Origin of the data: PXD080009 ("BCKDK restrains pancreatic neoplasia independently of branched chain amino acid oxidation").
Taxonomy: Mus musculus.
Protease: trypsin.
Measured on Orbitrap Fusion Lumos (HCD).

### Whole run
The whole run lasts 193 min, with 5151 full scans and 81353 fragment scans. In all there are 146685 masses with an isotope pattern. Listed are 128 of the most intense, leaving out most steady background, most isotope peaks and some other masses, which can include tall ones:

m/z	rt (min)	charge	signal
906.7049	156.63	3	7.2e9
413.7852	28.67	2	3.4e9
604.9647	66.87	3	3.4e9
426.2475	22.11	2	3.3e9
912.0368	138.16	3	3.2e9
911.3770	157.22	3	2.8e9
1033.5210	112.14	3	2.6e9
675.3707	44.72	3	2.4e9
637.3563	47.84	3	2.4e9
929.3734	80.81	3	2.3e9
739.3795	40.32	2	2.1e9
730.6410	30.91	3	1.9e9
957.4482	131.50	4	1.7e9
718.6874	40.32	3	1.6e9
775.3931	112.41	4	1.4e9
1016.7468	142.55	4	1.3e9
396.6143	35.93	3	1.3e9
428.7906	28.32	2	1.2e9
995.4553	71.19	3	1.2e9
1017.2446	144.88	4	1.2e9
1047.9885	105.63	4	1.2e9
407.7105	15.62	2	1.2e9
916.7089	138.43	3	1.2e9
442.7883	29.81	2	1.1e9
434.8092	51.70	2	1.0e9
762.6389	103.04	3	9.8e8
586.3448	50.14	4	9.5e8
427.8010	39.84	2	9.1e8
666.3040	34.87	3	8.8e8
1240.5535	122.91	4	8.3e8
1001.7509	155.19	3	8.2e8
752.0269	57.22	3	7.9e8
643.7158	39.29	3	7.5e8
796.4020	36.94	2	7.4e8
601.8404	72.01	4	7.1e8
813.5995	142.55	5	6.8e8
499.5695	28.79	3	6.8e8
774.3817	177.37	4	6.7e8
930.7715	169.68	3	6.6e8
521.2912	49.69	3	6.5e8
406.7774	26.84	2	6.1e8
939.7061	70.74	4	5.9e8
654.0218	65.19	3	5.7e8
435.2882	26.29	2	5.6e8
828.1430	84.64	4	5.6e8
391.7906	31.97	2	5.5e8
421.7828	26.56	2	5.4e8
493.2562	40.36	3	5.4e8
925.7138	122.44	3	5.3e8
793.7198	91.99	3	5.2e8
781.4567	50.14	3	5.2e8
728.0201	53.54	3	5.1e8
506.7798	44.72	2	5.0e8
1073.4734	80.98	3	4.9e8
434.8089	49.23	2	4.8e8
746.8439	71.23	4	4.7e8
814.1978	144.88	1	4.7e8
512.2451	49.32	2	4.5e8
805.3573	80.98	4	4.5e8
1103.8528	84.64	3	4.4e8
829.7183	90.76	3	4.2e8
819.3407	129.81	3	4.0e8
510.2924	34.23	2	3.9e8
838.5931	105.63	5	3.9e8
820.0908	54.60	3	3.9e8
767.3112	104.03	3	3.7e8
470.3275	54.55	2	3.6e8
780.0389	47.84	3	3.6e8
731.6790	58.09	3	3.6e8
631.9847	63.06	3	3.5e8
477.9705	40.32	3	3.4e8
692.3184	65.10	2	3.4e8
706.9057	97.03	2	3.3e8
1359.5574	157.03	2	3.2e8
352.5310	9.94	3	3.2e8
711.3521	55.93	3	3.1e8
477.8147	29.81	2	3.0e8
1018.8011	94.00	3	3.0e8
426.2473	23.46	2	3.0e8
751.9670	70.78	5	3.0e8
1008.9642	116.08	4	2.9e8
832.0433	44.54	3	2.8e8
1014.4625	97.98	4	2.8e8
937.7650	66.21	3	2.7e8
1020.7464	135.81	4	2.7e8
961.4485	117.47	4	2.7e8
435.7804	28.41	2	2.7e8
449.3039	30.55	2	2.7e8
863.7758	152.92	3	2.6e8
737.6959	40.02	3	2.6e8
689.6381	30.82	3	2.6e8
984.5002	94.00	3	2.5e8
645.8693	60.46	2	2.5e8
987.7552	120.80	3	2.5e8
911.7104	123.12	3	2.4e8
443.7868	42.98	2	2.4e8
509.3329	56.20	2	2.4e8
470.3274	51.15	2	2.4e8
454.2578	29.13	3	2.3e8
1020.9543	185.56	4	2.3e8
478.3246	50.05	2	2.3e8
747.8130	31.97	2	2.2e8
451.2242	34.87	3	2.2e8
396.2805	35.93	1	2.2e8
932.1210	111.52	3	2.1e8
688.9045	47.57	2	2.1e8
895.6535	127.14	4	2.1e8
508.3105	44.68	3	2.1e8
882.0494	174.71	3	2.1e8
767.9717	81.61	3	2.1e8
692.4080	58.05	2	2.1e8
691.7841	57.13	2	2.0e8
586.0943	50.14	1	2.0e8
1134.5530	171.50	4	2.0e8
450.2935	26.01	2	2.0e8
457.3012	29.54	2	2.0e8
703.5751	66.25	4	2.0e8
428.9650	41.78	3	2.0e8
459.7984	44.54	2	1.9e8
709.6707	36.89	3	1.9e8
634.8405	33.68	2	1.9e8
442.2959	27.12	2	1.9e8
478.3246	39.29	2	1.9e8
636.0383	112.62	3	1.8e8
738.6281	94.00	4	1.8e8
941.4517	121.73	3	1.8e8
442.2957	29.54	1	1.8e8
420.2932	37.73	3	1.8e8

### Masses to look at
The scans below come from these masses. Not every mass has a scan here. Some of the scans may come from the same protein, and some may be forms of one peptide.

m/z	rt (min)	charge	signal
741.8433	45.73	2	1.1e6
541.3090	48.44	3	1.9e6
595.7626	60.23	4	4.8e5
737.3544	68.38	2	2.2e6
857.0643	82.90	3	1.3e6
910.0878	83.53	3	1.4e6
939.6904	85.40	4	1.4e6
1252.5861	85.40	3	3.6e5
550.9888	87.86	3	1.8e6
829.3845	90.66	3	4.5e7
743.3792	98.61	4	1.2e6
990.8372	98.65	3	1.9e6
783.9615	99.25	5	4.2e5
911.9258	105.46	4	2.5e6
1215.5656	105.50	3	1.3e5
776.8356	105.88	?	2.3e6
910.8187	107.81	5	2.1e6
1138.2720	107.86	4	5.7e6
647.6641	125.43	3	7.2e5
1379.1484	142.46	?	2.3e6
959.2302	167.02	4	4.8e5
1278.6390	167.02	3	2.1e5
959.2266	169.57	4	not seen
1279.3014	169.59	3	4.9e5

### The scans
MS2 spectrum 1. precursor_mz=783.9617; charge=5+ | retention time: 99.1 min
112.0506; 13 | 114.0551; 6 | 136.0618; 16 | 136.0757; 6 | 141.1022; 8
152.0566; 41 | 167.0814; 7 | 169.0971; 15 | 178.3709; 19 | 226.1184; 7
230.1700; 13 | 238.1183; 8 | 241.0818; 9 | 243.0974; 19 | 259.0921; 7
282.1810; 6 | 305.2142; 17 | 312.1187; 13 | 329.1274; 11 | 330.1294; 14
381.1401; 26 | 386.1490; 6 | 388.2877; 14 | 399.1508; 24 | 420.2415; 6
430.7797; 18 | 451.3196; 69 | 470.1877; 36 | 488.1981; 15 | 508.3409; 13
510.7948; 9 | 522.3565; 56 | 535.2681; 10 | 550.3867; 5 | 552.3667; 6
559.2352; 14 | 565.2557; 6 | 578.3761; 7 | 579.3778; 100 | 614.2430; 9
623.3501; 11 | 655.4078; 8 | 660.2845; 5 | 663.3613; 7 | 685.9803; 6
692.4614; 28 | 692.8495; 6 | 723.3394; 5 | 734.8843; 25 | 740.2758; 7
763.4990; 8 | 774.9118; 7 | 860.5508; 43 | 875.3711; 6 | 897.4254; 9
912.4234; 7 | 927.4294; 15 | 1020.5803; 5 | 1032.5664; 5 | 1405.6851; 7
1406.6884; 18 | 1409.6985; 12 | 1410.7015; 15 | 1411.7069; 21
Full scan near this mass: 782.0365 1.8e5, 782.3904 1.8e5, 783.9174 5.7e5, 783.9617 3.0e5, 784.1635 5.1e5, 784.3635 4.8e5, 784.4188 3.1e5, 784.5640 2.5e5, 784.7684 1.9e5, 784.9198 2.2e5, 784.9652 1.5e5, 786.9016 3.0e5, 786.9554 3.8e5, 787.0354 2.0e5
What each peak is: 451.3196 = y_1 +K(tmtpro); 522.3565 = y_2 +A; 579.3778 = y_3 +G; 692.4614 = y_4 +L; 763.4990 = y_5 +A; 860.5508 = y_6 +P; 430.7797 = y_6^2; 1020.5803 = y_7 +C(cam); 510.7948 = y_7^2; 623.3501 = y_10^2 +PGA; 114.0551 = b_1 +(ac)-A; 243.0974 = b_2 +E; 330.1294 = b_3 +S; 488.1981 = b_5 +SA; 559.2352 = b_6 +A; 660.2845 = b_7 +T; 875.3711 = b_9 +QS; 897.4254 = y_17-17^2; 312.1187 = b_3-18; 399.1508 = b_4-18; 470.1877 = b_5-18; 141.1022 = internal-PA-28; 169.0971 = internal-PA; 226.1184 = internal-PGA; 282.1810 = internal-PAL; 329.1274 = internal-AC(cam)P; 386.1490 = internal-PGAC(cam); 305.2142 = cleaved tag
Putative peptide: (ac)-AESSAATQSPSVSSSSSGAEPSALGGGGGS(ph)PGAC(cam)PALGAK(tmtpro), long shot / (ac)-AESSAATQSPS(ph)VSSSSSGAEPSALGGGGGSPGAC(cam)PALGAK(tmtpro), long shot / (ac)-AESSAATQS(ph)PSVSSSSSGAEPSALGGGGGSPGAC(cam)PALGAK(tmtpro), long shot / (ac)-AESSAATQSPSVS(ph)SSSSGAEPSALGGGGGSPGAC(cam)PALGAK(tmtpro), long shot
Too few site-determining ions to place the modification firmly.

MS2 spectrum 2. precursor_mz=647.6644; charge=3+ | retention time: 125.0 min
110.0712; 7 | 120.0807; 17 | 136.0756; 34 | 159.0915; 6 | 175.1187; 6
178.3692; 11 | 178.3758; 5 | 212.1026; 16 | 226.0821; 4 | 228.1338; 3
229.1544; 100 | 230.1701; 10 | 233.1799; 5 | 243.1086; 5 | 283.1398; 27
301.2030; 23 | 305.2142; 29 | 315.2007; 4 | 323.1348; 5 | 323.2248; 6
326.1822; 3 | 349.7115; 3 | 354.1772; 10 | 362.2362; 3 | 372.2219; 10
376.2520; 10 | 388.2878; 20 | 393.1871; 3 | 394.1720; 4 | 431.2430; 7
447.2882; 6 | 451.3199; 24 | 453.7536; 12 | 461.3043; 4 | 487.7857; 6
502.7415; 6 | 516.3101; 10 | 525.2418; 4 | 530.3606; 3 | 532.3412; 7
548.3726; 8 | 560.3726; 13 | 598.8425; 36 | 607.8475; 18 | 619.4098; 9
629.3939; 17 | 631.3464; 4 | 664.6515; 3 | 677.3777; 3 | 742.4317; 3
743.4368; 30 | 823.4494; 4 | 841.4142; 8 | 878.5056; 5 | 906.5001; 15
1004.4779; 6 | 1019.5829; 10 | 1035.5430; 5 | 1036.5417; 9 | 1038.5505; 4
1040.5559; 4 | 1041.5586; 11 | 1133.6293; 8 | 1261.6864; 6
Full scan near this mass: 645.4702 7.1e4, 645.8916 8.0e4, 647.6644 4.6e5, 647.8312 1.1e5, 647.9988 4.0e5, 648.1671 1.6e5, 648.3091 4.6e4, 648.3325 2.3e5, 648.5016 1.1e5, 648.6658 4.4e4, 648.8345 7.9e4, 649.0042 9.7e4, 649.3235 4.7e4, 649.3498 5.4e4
What each peak is: 229.1544 = y_2 +PL; 376.2520 = b_1 +(tmtpro)-A; 447.2882 = b_2 +A; 841.4142 = b_5 +S(ph)LN; 1004.4779 = b_6 +Y; 516.3101 = b_3-98; 629.3939 = b_4-98; 743.4368 = b_5-98; 906.5001 = b_6-98; 1019.5829 = b_7-98; 1133.6293 = b_8-98; 1261.6864 = b_9-98; 283.1398 = internal-PNA; 354.1772 = internal-PNAA; 136.0756 = Y immonium; 305.2142 = cleaved tag
Putative peptide: (tmtpro)-AAS(ph)LNYLNQPNAAPL, near certain

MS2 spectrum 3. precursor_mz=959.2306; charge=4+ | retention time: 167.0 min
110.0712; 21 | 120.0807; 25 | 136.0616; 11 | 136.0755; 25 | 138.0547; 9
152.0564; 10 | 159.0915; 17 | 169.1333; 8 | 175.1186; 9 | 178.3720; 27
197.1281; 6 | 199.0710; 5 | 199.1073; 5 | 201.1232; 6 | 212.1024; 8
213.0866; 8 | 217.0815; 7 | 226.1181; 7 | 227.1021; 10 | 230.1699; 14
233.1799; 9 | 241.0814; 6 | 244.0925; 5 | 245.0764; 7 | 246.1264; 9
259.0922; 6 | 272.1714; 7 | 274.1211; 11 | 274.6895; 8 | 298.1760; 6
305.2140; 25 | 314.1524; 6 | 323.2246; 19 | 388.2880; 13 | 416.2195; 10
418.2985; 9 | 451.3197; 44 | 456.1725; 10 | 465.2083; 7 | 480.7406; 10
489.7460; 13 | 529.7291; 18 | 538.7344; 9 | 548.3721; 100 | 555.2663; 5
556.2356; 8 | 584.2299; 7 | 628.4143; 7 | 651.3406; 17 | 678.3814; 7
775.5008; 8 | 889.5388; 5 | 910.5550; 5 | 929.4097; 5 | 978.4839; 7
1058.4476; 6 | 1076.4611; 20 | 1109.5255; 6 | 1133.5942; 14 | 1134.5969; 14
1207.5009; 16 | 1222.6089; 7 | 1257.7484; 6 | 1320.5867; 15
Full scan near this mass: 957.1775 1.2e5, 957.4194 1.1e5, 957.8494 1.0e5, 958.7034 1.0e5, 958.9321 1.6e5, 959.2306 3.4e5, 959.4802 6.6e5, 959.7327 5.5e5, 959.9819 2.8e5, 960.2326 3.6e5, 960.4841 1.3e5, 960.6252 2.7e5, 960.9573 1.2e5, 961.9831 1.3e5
What each peak is: 451.3197 = y_1 +K(tmtpro); 548.3721 = y_2 +P; 274.6895 = y_2^2; 775.5008 = y_5 +GGL; 889.5388 = y_6 +N; 1257.7484 = y_10; 1076.4611 = b_6; 1207.5009 = b_7 +M; 1320.5867 = b_8 +I; 651.3406 = b_3-98; 929.4097 = b_5-18; 978.4839 = b_6-98; 1058.4476 = b_6-18; 1109.5255 = b_7-98; 1222.6089 = b_8-98; 226.1181 = internal-GAP; 244.0925 = internal-EGG; 298.1760 = internal-PVT; 456.1725 = internal-PEGGD; 136.0755 = Y immonium; 305.2140 = cleaved tag
Putative peptide: (tmtpro)-NYS(ph)PTEMIC(cam)ISSLLPEGGDGAPVTANGGLPK(tmtpro), very likely

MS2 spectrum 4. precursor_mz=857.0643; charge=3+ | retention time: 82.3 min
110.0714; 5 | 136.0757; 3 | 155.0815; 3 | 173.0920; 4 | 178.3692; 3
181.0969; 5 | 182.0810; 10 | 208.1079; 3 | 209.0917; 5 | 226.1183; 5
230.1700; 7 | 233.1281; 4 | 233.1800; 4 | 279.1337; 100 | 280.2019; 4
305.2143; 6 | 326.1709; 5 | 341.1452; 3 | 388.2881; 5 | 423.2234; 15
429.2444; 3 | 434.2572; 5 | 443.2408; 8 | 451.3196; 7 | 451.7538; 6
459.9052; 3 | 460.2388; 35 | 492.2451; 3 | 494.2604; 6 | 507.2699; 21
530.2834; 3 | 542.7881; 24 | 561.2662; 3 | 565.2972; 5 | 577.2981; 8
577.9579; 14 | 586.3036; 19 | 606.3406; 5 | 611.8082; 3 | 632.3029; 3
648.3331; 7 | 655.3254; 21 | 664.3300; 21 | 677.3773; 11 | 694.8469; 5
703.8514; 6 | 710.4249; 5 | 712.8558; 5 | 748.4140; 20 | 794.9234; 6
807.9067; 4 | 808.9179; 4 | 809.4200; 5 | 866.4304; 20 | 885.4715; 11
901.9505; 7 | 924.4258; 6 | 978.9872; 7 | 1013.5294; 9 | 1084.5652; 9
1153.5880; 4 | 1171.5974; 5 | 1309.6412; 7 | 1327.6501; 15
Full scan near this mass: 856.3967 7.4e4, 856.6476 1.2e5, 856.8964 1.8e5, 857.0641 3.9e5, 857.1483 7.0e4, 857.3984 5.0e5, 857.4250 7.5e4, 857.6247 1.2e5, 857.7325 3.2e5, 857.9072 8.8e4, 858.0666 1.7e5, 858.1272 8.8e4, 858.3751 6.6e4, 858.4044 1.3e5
What each peak is: 182.0810 = y_1 +Y; 279.1337 = y_2 +P; 434.2572 = b_1 +(tmtpro)-E; 606.3406 = b_3 +TA; 677.3773 = b_4 +A; 748.4140 = b_5 +A; 885.4715 = b_6 +H; 443.2408 = b_6^2; 1013.5294 = b_7 +Q; 507.2699 = b_7^2; 1084.5652 = b_8 +A; 542.7881 = b_8^2; 1171.5974 = b_9 +S; 586.3036 = b_9^2; 924.4258 = b_15^2; 1153.5880 = b_9-18; 577.2981 = b_9-18^2; 1327.6501 = b_11-98; 664.3300 = b_11-98^2; 712.8558 = b_12-98^2; 155.0815 = internal-TA-18; 173.0920 = internal-TA; 326.1709 = internal-PID; 423.2234 = internal-PPID; 494.2604 = internal-PPIDA; 565.2972 = internal-PPIDAA; 110.0714 = H immonium; 136.0757 = Y immonium; 305.2143 = cleaved tag
Putative peptide: (tmtpro)-ETAAAHQASSS(ph)PPIDAATAEPY, likely / (tmtpro)-ETAAAHQASS(ph)SPPIDAATAEPY, long shot
Too few site-determining ions to place the modification firmly.

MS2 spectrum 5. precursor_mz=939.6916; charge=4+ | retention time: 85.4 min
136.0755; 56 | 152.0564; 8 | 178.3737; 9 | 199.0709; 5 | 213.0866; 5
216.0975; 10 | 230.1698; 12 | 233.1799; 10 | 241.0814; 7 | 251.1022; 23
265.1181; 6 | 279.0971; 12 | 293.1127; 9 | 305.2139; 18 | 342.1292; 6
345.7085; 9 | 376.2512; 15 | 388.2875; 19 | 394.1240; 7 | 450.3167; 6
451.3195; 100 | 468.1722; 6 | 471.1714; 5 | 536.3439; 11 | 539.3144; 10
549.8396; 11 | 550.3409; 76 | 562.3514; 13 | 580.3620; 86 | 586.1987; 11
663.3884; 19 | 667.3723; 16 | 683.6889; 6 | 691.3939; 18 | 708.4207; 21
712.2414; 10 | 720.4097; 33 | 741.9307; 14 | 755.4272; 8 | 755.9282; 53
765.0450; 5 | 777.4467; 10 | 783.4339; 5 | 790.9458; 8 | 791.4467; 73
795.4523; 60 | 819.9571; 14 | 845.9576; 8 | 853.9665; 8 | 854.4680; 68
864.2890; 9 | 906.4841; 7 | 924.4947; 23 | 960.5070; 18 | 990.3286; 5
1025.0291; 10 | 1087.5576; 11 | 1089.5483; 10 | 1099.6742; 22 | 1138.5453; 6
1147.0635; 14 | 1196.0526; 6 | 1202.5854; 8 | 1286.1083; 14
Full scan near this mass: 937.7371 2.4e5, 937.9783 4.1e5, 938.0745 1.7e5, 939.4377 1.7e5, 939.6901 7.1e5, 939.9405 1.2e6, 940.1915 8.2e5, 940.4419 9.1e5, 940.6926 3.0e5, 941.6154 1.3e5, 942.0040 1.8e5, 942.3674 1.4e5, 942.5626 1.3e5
What each peak is: 451.3195 = y_1 +K(tmtpro); 580.3620 = y_2 +E; 708.4207 = y_3 +Q; 795.4523 = y_4 +S; 924.4947 = y_5 +E; 1087.5576 = y_6 +Y; 1202.5854 = y_7 +D; 376.2512 = b_1 +(tmtpro)-A; 539.3144 = b_2 +Y; 667.3723 = b_3 +Q; 1099.6742 = b_4 +K(tmtpro); 550.3409 = b_4^2; 663.3884 = b_6^2 +PE; 720.4097 = b_7^2 +N; 755.9282 = b_8^2 +A; 791.4467 = b_9^2 +A; 819.9571 = b_10^2 +G; 1138.5453 = b_15^2; 1196.0526 = b_16^2 +D; 562.3514 = y_2-18; 691.3939 = y_3-17; 345.7085 = y_3-18^2; 777.4467 = y_4-18; 906.4841 = y_5-18; 854.4680 = b_11-98^2; 960.5070 = b_13-98^2; 1025.0291 = b_14-98^2; 1089.5483 = b_15-98^2; 1147.0635 = b_16-98^2; 1286.1083 = b_18-98^2; 213.0866 = internal-PD; 216.0975 = internal-SQ; 251.1022 = internal-DY-28; 265.1181 = internal-YE-28; 279.0971 = internal-DY; 293.1127 = internal-YE; 342.1292 = internal-PDE; 394.1240 = internal-DYD; 471.1714 = internal-PDEE; 586.1987 = internal-PDEED; 136.0755 = Y immonium; 305.2139 = cleaved tag
Putative peptide: (tmtpro)-AYQK(tmtpro)PENAAGS(ph)PDEEDYDYESQEK(tmtpro), near certain

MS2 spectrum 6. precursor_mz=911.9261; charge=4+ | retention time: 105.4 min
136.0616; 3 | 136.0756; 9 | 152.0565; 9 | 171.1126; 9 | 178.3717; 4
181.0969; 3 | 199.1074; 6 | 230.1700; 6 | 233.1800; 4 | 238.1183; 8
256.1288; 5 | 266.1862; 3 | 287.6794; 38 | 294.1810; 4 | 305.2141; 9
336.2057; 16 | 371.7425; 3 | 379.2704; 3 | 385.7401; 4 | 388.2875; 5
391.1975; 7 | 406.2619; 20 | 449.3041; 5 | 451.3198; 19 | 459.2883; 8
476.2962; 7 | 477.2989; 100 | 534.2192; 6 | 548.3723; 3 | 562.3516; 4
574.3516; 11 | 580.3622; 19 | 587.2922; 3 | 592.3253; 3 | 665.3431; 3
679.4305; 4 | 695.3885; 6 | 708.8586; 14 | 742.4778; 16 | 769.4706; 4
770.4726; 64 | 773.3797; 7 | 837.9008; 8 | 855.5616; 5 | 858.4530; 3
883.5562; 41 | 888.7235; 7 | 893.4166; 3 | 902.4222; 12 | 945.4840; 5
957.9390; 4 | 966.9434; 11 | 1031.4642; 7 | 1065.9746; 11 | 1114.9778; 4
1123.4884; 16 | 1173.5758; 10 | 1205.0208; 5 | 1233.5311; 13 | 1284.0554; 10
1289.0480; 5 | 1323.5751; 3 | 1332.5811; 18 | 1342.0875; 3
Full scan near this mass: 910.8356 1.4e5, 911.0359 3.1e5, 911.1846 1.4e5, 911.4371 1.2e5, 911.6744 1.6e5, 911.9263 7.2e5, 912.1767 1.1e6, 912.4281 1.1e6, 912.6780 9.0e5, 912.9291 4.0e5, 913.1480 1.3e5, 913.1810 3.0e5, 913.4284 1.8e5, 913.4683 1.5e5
What each peak is: 451.3198 = y_1 +K(tmtpro); 580.3622 = y_2 +E; 695.3885 = y_3 +D; 858.4530 = y_4 +Y; 945.4840 = y_5 +S; 1173.5758 = y_7 +PM; 587.2922 = y_7^2; 665.3431 = y_8^2 +R; 708.8586 = y_9^2 +S; 773.3797 = y_10^2 +E; 837.9008 = y_11^2 +E; 902.4222 = y_12^2 +E; 966.9434 = y_13^2 +E; 1031.4642 = y_14^2 +E; 406.2619 = b_1 +(tmtpro)-T; 477.2989 = b_2 +A; 574.3516 = b_3 +P; 770.4726 = b_5 +PV; 883.5562 = b_6 +L; 562.3516 = y_2-18; 893.4166 = y_12-18^2; 957.9390 = y_13-18^2; 1065.9746 = y_15-98^2; 1123.4884 = y_16-98^2; 1205.0208 = y_17-98^2; 1233.5311 = y_18-98^2; 1284.0554 = y_19-98^2; 1332.5811 = y_20-98^2; 459.2883 = b_2-18; 1342.0875 = b_21-17^2; 449.3041 = a_2; 742.4778 = a_5; 855.5616 = a_6; 171.1126 = internal-PT-28; 181.0969 = internal-PT-18; 199.1074 = internal-PT; 238.1183 = internal-PTG-18; 256.1288 = internal-PTG; 294.1810 = internal-PPV; 534.2192 = internal-PTGYD; 136.0756 = Y immonium; 305.2141 = cleaved tag
Putative peptide: (tmtpro)-TAPPVLPTGYDS(ph)EEEEESRPMSYDEK(tmtpro), near certain

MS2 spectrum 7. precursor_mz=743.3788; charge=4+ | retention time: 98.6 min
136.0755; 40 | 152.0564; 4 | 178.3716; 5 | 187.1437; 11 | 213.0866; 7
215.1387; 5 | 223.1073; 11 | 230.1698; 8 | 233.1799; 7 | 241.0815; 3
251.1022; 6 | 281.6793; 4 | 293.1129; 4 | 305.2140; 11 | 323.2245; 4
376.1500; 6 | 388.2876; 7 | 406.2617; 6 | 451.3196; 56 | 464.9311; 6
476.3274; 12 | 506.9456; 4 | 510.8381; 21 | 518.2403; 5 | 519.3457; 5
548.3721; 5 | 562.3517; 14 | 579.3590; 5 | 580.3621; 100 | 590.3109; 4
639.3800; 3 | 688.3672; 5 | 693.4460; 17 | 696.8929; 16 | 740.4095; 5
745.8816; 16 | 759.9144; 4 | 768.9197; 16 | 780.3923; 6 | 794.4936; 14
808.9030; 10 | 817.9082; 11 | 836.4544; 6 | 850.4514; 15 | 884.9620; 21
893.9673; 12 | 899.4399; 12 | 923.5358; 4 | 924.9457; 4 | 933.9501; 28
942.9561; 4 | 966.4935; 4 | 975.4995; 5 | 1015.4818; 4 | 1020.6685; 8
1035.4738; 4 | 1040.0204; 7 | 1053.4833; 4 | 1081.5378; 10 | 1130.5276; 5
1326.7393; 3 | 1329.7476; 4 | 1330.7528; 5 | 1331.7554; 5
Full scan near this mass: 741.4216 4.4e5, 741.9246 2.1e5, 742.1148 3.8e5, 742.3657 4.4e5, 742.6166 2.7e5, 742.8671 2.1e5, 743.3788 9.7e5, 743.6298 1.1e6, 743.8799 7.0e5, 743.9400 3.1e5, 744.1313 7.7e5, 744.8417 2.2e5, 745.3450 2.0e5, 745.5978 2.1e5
What each peak is: 451.3196 = y_1 +K(tmtpro); 580.3621 = y_2 +E; 693.4460 = y_3 +I; 794.4936 = y_4 +T; 923.5358 = y_5 +E; 406.2617 = b_1 +(tmtpro)-T; 519.3457 = b_2 +I; 476.3274 = b_3^2 +K(tmtpro); 688.3672 = b_6^2 +S(ph)PC(cam); 745.8816 = b_7^2 +D; 817.9082 = b_9^2 +SG; 899.4399 = b_10^2 +Y; 942.9561 = b_11^2 +S; 562.3517 = y_2-18; 281.6793 = y_2-18^2; 1020.6685 = b_4-98; 510.8381 = b_4-98^2; 639.3800 = b_6-98^2; 696.8929 = b_7-98^2; 740.4095 = b_8-98^2; 780.3923 = b_8-18^2; 768.9197 = b_9-98^2; 808.9030 = b_9-18^2; 850.4514 = b_10-98^2; 893.9673 = b_11-98^2; 933.9501 = b_11-18^2; 975.4995 = b_12-98^2; 1015.4818 = b_12-18^2; 1040.0204 = b_13-98^2; 1130.5276 = b_14-18^2; 187.1437 = internal-TI-28; 215.1387 = internal-TI; 223.1073 = internal-YS-28; 251.1022 = internal-YS; 293.1129 = internal-YE; 136.0755 = Y immonium; 305.2140 = cleaved tag
Putative peptide: (tmtpro)-TIK(tmtpro)S(ph)PC(cam)DSGYSYETIEK(tmtpro), near certain

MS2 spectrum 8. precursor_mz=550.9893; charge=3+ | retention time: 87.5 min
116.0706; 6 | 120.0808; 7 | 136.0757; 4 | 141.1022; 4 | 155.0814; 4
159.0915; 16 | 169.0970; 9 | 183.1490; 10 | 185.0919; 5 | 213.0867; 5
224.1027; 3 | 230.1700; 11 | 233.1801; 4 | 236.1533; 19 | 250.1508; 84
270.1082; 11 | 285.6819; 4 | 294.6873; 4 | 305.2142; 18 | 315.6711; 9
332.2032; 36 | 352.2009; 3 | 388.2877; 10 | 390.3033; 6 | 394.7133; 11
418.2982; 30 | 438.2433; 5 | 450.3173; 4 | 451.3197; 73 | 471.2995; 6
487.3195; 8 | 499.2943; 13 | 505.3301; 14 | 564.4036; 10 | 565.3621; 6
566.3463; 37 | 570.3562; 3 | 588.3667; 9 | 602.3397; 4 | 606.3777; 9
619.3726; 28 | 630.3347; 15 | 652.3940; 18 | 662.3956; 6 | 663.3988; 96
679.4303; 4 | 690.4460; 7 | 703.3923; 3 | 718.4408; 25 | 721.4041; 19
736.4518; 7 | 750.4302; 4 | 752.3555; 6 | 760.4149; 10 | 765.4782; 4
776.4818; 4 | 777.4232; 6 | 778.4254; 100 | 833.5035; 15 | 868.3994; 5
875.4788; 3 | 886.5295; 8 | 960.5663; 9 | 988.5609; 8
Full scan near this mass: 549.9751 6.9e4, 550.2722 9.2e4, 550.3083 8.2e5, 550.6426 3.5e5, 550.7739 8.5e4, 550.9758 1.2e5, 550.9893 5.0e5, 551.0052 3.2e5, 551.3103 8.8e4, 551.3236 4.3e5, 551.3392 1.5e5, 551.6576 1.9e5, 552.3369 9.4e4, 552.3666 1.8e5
What each peak is: none
Putative peptide: no confident match

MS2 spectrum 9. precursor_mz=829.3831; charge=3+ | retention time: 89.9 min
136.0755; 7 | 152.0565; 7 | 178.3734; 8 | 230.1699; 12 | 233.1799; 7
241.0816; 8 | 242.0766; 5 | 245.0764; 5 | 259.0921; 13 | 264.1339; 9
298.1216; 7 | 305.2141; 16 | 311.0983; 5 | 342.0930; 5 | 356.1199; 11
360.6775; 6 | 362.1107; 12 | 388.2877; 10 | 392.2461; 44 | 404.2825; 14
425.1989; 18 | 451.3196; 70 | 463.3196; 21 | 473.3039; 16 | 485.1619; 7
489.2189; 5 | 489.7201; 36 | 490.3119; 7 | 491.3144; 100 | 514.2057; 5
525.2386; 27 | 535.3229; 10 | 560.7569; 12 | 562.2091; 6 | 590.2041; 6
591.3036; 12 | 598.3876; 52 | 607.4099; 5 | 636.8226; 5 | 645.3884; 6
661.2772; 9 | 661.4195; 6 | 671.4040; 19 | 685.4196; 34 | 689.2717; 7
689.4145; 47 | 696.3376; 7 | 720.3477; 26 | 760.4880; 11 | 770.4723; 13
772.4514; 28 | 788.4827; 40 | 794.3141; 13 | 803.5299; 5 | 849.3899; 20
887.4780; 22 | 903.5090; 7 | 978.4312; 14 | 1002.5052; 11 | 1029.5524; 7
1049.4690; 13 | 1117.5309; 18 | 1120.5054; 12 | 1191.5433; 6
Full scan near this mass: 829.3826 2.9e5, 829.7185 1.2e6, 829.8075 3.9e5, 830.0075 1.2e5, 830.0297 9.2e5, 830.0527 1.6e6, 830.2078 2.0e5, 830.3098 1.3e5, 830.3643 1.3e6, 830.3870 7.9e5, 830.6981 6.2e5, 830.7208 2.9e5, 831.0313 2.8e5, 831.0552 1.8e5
What each peak is: none
Putative peptide: not identified

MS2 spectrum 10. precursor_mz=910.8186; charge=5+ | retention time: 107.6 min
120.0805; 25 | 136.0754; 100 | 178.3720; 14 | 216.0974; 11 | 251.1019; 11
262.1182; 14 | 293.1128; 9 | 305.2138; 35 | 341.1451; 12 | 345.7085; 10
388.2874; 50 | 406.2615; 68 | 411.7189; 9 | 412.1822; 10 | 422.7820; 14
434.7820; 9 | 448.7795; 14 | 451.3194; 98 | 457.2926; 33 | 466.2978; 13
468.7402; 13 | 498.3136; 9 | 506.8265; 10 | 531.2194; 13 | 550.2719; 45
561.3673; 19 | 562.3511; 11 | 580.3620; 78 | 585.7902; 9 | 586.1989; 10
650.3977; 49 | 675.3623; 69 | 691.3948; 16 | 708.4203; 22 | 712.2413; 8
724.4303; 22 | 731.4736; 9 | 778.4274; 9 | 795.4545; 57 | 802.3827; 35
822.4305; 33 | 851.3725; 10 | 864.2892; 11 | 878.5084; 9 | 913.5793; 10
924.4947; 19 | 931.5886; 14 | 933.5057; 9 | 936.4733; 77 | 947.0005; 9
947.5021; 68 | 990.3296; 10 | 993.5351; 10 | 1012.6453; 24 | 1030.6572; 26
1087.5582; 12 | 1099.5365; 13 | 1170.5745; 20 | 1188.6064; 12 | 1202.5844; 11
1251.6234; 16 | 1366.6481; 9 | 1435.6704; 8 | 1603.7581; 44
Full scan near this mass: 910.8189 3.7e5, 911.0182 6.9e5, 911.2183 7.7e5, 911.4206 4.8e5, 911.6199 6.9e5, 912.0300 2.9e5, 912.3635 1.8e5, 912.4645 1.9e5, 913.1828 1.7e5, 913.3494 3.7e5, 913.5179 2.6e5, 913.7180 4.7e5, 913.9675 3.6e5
Against scan 5, the neutral mass is about 794.32 Da heavier. Shared peaks include that scan's y_1, y_2, y_3, y_4, y_5, y_6 and y_7. Shifted by that mass, divided by the ion's charge: scan 5's b_1 to 1170.5745 (b_8 here), b_4^2 to 947.5021 (b_11^2 here), b_9^2 to 1188.6064 (b_16^2 here).
What each peak is: 451.3194 = y_1 +K(tmtpro); 580.3620 = y_2 +E; 708.4203 = y_3 +Q; 795.4545 = y_4 +S; 924.4947 = y_5 +E; 1087.5582 = y_6 +Y; 1202.5844 = y_7 +D; 406.2615 = b_1 +(tmtpro)-T; 675.3623 = b_4 +PGD; 822.4305 = b_5 +F; 936.4733 = b_6 +N; 1099.5365 = b_7 +Y; 1170.5745 = b_8 +A; 947.5021 = b_11^2 +YQK(tmtpro); 1188.6064 = b_16^2; 562.3511 = y_2-18; 691.3948 = y_3-17; 345.7085 = y_3-18^2; 778.4274 = y_4-17; 1251.6234 = b_18-98^2; 216.0974 = internal-SQ; 262.1182 = internal-FN; 293.1128 = internal-YE; 341.1451 = internal-PEN; 412.1822 = internal-PENA; 531.2194 = internal-PGDFN; 561.3673 = internal-QK(tmtpro); 586.1989 = internal-PDEED; 724.4303 = internal-YQK(tmtpro); 120.0805 = F immonium; 136.0754 = Y immonium; 305.2138 = cleaved tag
Putative peptide: (tmtpro)-TPGDFNYAYQK(tmtpro)PENAAGS(ph)PDEEDYDYESQEK(tmtpro), very likely

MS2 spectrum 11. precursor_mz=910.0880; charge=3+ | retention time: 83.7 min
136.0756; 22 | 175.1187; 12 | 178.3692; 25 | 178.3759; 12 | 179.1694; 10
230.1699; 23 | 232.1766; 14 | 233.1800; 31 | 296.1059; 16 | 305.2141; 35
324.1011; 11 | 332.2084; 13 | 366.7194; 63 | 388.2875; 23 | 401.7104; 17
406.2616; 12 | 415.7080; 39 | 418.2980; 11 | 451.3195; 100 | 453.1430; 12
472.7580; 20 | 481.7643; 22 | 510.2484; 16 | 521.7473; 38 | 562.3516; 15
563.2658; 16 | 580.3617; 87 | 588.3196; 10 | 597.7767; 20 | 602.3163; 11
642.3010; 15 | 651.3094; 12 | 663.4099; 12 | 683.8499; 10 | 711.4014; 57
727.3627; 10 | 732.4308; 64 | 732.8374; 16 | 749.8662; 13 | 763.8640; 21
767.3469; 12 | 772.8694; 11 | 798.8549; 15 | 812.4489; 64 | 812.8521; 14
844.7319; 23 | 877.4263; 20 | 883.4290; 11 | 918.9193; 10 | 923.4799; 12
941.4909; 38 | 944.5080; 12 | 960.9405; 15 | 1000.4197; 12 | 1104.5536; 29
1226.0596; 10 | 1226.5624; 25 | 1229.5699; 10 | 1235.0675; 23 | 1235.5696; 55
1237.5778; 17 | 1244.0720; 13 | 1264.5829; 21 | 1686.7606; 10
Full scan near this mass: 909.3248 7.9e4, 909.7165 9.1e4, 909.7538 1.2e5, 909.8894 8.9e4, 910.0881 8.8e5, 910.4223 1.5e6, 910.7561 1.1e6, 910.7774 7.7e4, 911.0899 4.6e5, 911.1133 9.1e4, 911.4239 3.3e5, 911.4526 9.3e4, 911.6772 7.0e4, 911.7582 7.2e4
What each peak is: 451.3195 = y_1 +K(tmtpro); 580.3617 = y_2 +E; 711.4014 = y_3 +M; 812.4489 = y_4 +T; 941.4909 = y_5 +E; 1104.5536 = y_6 +Y; 1264.5829 = y_7 +C(cam); 1686.7606 = y_11; 406.2616 = b_1 +(tmtpro)-T; 663.4099 = b_3 +TR; 332.2084 = b_3^2; 415.7080 = b_4^2 +S(ph); 521.7473 = b_6^2 +PD; 651.3094 = b_9^2 +TSA; 732.8374 = b_10^2 +Y; 812.8521 = b_11^2 +C(cam); 562.3516 = y_2-18; 923.4799 = y_5-18; 732.4308 = b_4-98; 366.7194 = b_4-98^2; 944.5080 = b_6-98; 472.7580 = b_6-98^2; 563.2658 = b_7-18^2; 602.3163 = b_9-98^2; 642.3010 = b_9-18^2; 683.8499 = b_10-98^2; 763.8640 = b_11-98^2; 1000.4197 = b_14-18^2; 877.4263 = precursor-98^3; 296.1059 = internal-YC(cam)-28; 324.1011 = internal-YC(cam); 453.1430 = internal-C(cam)YE; 136.0756 = Y immonium; 305.2141 = cleaved tag
Putative peptide: (tmtpro)-TTRS(ph)PDTSAYC(cam)YETMEK(tmtpro), near certain

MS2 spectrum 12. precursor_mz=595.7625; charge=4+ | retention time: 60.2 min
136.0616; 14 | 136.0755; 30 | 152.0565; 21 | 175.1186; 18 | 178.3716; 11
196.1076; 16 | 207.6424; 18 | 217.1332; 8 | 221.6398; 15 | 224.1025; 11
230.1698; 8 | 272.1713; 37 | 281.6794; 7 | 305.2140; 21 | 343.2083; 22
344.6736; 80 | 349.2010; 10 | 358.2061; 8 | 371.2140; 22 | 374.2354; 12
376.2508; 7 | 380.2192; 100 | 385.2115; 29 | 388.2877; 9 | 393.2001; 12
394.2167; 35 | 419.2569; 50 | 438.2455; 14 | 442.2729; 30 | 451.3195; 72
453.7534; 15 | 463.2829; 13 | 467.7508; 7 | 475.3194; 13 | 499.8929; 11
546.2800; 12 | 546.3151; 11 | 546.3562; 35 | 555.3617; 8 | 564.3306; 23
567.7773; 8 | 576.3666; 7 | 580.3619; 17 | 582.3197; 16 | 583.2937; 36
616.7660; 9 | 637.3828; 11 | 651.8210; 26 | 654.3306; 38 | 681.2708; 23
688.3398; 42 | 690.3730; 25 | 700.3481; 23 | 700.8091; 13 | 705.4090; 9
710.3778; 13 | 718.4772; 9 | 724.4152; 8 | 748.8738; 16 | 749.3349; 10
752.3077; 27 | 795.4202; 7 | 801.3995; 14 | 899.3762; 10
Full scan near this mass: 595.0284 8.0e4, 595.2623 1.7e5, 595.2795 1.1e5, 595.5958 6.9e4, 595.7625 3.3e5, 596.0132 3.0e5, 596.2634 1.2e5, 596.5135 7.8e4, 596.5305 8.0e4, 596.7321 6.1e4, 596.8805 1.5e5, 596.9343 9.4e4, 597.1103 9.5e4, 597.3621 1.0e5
What each peak is: 175.1186 = y_1 +R; 272.1713 = y_2 +P; 442.2729 = b_1 +(tmtpro)-H; 221.6398 = b_1^2; 688.3398 = b_3 +MD; 344.6736 = b_3^2; 393.2001 = b_4^2 +P; 438.2455 = y_4-98; 616.7660 = y_10-98^2; 700.8091 = y_12-98^2; 749.3349 = y_13-98^2; 305.2140 = cleaved tag
Putative peptide: (tmtpro)-HMDPPPAPMQDRS(ph)PS(ph)PR, near certain

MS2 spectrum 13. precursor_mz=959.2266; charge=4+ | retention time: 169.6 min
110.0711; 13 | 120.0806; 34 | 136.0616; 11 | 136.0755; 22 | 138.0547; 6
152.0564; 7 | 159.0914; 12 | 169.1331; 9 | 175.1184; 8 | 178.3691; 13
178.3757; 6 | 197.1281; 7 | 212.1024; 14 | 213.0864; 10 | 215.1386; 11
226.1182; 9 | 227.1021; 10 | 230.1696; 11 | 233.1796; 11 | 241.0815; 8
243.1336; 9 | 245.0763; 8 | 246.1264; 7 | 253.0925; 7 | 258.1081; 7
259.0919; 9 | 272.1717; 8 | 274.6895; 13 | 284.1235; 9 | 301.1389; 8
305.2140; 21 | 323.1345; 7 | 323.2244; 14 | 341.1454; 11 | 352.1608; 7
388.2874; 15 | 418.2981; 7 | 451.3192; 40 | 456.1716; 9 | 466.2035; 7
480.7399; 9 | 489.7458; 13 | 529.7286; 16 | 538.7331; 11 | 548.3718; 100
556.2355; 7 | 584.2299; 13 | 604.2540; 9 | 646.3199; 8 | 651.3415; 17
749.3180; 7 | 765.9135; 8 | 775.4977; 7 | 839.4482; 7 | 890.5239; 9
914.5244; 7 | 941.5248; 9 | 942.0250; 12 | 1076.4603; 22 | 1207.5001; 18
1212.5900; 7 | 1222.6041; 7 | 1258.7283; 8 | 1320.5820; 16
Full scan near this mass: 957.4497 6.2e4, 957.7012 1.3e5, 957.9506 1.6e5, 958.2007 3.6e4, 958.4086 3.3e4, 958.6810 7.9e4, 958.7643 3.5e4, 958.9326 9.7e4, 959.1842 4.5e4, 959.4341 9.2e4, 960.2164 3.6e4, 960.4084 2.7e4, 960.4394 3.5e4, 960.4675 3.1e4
The same precursor as scan 3, but 3 min later. The peaks in common include scan 3's b_6, b_7, b_8, y_1, y_2, y_2^2 and y_5.
What each peak is: 451.3192 = y_1 +K(tmtpro); 548.3718 = y_2 +P; 274.6895 = y_2^2; 775.4977 = y_5 +GGL; 749.3180 = b_3 +(tmtpro)-NYS(ph); 1076.4603 = b_6 +PTE; 1207.5001 = b_7 +M; 1320.5820 = b_8 +I; 651.3415 = b_3-98; 1222.6041 = b_8-98; 226.1182 = internal-GAP; 284.1235 = internal-PEG; 341.1454 = internal-PEGG; 456.1716 = internal-PEGGD; 136.0755 = Y immonium; 305.2140 = cleaved tag
Putative peptide: (tmtpro)-NYS(ph)PTEMIC(cam)ISSLLPEGGDGAPVTANGGLPK(tmtpro), toss-up

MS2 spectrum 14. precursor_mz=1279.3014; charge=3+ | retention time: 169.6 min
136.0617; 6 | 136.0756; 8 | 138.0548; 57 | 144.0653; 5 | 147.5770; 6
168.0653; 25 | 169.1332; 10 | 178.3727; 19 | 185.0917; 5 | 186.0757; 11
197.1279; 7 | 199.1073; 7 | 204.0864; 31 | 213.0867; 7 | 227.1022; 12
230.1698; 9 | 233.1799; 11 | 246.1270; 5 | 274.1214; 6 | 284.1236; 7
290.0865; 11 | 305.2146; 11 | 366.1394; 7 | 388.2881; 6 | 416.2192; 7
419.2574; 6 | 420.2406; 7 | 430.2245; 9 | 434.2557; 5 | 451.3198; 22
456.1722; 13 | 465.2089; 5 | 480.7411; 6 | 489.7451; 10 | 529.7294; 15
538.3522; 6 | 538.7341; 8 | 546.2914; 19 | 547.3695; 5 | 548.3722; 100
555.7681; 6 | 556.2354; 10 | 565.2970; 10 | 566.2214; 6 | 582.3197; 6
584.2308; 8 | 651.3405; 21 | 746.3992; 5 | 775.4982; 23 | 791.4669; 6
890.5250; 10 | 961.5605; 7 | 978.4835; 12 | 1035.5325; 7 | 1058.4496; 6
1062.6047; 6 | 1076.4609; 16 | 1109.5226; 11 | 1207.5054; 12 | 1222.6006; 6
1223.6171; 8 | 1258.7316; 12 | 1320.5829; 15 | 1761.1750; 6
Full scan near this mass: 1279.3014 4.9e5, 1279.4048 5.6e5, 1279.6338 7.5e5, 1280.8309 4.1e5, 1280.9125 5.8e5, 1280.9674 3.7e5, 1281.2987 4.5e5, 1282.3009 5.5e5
What each peak is: 451.3198 = y_1 +K(tmtpro); 548.3722 = y_2 +P; 775.4982 = y_5 +GGL; 890.5250 = y_6 +N(deam); 961.5605 = y_7 +A; 1062.6047 = y_8 +T; 1258.7316 = y_10 +PV; 419.2574 = b_1 +(tmtpro)-N; 582.3197 = b_2 +Y; 1076.4609 = b_6; 1207.5054 = b_7 +M; 1320.5829 = b_8 +I; 565.2970 = b_2-17; 651.3405 = b_3-98; 978.4835 = b_6-98; 1058.4496 = b_6-18; 1109.5226 = b_7-98; 1222.6006 = b_8-98; 169.1332 = internal-PV-28; 197.1279 = internal-PV; 199.1073 = internal-PT; 227.1022 = internal-PE; 246.1270 = internal-IC(cam)-28; 274.1214 = internal-IC(cam); 284.1236 = internal-PEG; 456.1722 = internal-PEGGD; 136.0756 = Y immonium; 305.2146 = cleaved tag
Putative peptide: (tmtpro)-NYS(ph)PTEMIC(cam)ISSLLPEGGDGAPVTAN(deam)GGLPK(tmtpro) as its M+1 isotope, very likely

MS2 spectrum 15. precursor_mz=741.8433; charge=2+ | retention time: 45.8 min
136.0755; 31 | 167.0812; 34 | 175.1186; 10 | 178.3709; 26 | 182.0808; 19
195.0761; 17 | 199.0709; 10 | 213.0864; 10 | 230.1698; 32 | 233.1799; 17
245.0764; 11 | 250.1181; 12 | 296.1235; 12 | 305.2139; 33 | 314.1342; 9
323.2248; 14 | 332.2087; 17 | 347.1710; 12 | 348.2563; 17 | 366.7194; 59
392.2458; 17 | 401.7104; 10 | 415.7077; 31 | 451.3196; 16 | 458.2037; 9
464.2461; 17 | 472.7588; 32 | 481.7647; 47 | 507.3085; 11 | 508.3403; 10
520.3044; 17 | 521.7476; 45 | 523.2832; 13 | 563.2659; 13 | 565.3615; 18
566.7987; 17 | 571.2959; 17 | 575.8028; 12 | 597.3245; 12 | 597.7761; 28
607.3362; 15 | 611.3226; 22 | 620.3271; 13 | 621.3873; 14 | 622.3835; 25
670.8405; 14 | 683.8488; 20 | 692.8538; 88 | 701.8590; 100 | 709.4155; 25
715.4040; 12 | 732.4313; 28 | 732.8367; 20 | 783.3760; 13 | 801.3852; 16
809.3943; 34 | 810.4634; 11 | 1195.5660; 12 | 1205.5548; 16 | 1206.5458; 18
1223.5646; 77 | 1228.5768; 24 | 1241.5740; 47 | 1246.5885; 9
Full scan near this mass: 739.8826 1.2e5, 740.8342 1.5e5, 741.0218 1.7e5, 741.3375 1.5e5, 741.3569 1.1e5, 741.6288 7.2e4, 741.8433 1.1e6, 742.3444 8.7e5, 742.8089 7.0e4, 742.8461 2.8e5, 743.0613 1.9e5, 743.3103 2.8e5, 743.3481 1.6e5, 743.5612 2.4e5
What each peak is: 182.0808 = y_1 +Y; 507.3085 = b_2 +(tmtpro)-TT; 521.7476 = b_6^2; 732.4313 = b_4-98; 472.7588 = b_6-98^2; 523.2832 = b_7-98^2; 563.2659 = b_7-18^2; 566.7987 = b_8-98^2; 692.8538 = precursor-98^2; 732.8367 = precursor-18^2; 296.1235 = internal-PDT-18; 314.1342 = internal-PDT; 136.0755 = Y immonium; 305.2139 = cleaved tag
Putative peptide: (tmtpro)-TTRS(ph)PDTSAY, near certain

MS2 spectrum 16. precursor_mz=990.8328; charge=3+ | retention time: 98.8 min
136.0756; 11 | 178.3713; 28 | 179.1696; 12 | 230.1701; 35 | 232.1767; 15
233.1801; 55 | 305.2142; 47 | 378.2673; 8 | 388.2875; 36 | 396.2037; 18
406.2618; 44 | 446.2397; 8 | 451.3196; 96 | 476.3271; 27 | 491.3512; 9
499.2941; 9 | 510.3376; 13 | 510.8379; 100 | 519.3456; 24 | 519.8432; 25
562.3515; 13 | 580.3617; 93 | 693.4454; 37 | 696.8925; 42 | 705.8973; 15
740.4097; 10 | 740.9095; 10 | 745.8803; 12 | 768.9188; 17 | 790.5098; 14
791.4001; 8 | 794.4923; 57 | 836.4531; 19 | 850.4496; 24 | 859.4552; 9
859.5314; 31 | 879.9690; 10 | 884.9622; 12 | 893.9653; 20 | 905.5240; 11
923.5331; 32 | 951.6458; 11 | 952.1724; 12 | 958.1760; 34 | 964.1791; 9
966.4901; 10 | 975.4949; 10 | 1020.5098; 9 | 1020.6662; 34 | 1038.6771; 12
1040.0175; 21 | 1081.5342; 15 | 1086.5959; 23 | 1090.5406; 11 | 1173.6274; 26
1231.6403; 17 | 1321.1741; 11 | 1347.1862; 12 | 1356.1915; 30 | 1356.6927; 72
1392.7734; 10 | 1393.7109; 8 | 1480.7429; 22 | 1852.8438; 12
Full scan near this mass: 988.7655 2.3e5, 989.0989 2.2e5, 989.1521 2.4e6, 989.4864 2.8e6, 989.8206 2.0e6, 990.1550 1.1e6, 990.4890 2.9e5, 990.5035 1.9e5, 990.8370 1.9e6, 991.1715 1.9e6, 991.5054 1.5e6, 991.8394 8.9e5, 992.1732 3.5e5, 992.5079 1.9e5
Same neutral mass as scan 7, at another charge and at about the same time. Recurring here: that scan's b_2, b_3^2, b_7^2, y_1, y_2, y_3, y_4 and y_5.
What each peak is: 451.3196 = y_1 +K(tmtpro); 580.3617 = y_2 +E; 693.4454 = y_3 +I; 794.4923 = y_4 +T; 923.5331 = y_5 +E; 1086.5959 = y_6 +Y; 1173.6274 = y_7 +S; 1393.7109 = y_9 +GY; 1480.7429 = y_10 +S; 1852.8438 = y_13 +PC(cam)D; 406.2618 = b_1 +(tmtpro)-T; 519.3456 = b_2 +I; 951.6458 = b_3 +K(tmtpro); 476.3271 = b_3^2; 745.8803 = b_7^2; 562.3515 = y_2-18; 905.5240 = y_5-18; 1020.6662 = b_4-98; 510.8379 = b_4-98^2; 1392.7734 = b_7-98; 696.8925 = b_7-98^2; 740.4097 = b_8-98^2; 768.9188 = b_9-98^2; 850.4496 = b_10-98^2; 893.9653 = b_11-98^2; 975.4949 = b_12-98^2; 1040.0175 = b_13-98^2; 1090.5406 = b_14-98^2; 378.2673 = a_1; 491.3512 = a_2; 958.1760 = precursor-98^3; 136.0756 = Y immonium; 305.2142 = cleaved tag; 740.9095 = b_8-98^2 13C
Putative peptide: (tmtpro)-TIK(tmtpro)S(ph)PC(cam)DSGYSYETIEK(tmtpro), near certain

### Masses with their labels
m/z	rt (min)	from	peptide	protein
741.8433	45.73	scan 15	(tmtpro)-TTRS(ph)PDTSAY	Map1b
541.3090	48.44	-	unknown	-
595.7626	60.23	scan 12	(tmtpro)-HMDPPPAPMQDRS(ph)PS(ph)PR	Map1b
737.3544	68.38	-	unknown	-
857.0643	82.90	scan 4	(tmtpro)-ETAAAHQASSS(ph)PPIDAATAEPY (site uncertain)	Map1b
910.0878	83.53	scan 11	(tmtpro)-TTRS(ph)PDTSAYC(cam)YETMEK(tmtpro)	Map1b
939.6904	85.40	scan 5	(tmtpro)-AYQK(tmtpro)PENAAGS(ph)PDEEDYDYESQEK(tmtpro)	Map1b
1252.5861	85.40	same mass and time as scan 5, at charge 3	(tmtpro)-AYQK(tmtpro)PENAAGS(ph)PDEEDYDYESQEK(tmtpro)	Map1b
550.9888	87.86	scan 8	unknown	-
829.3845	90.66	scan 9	unknown	-
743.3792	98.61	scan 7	(tmtpro)-TIK(tmtpro)S(ph)PC(cam)DSGYSYETIEK(tmtpro)	Map1b
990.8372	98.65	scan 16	(tmtpro)-TIK(tmtpro)S(ph)PC(cam)DSGYSYETIEK(tmtpro)	Map1b
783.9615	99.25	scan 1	(ac)-AESSAATQSPSVSSSSSGAEPSALGGGGGS(ph)PGAC(cam)PALGAK(tmtpro) (only a guess)	Rtn3, if the peptide is right
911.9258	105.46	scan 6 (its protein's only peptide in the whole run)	(tmtpro)-TAPPVLPTGYDS(ph)EEEEESRPMSYDEK(tmtpro)	Brd2 (rests on one peptide)
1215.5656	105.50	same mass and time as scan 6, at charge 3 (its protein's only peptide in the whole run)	(tmtpro)-TAPPVLPTGYDS(ph)EEEEESRPMSYDEK(tmtpro)	Brd2 (rests on one peptide)
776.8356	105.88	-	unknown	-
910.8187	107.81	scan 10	(tmtpro)-TPGDFNYAYQK(tmtpro)PENAAGS(ph)PDEEDYDYESQEK(tmtpro)	Map1b
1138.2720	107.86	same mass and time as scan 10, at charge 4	(tmtpro)-TPGDFNYAYQK(tmtpro)PENAAGS(ph)PDEEDYDYESQEK(tmtpro)	Map1b
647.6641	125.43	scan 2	(tmtpro)-AAS(ph)LNYLNQPNAAPL	Klc4
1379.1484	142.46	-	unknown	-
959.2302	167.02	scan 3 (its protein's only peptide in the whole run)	(tmtpro)-NYS(ph)PTEMIC(cam)ISSLLPEGGDGAPVTANGGLPK(tmtpro)	Selplg (rests on one peptide)
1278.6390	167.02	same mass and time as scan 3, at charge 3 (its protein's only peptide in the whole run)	(tmtpro)-NYS(ph)PTEMIC(cam)ISSLLPEGGDGAPVTANGGLPK(tmtpro)	Selplg (rests on one peptide)
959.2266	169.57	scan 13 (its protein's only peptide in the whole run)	(tmtpro)-NYS(ph)PTEMIC(cam)ISSLLPEGGDGAPVTANGGLPK(tmtpro) (uncertain)	Selplg, if the peptide is right (rests on one peptide)
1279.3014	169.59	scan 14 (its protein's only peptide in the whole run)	(tmtpro)-NYS(ph)PTEMIC(cam)ISSLLPEGGDGAPVTAN(deam)GGLPK(tmtpro) as its M+1 isotope	Selplg (rests on one peptide)

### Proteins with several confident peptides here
- Scans 4, 5, 7, 10, 11, 12, 15 and 16: 7 peptides of Microtubule-associated protein 1B (Map1b, P14873). These scans cover residues 1805-1826, 1860-1890, 1908-1924, 2027-2043 and 2193-2209 of its 2464 residues.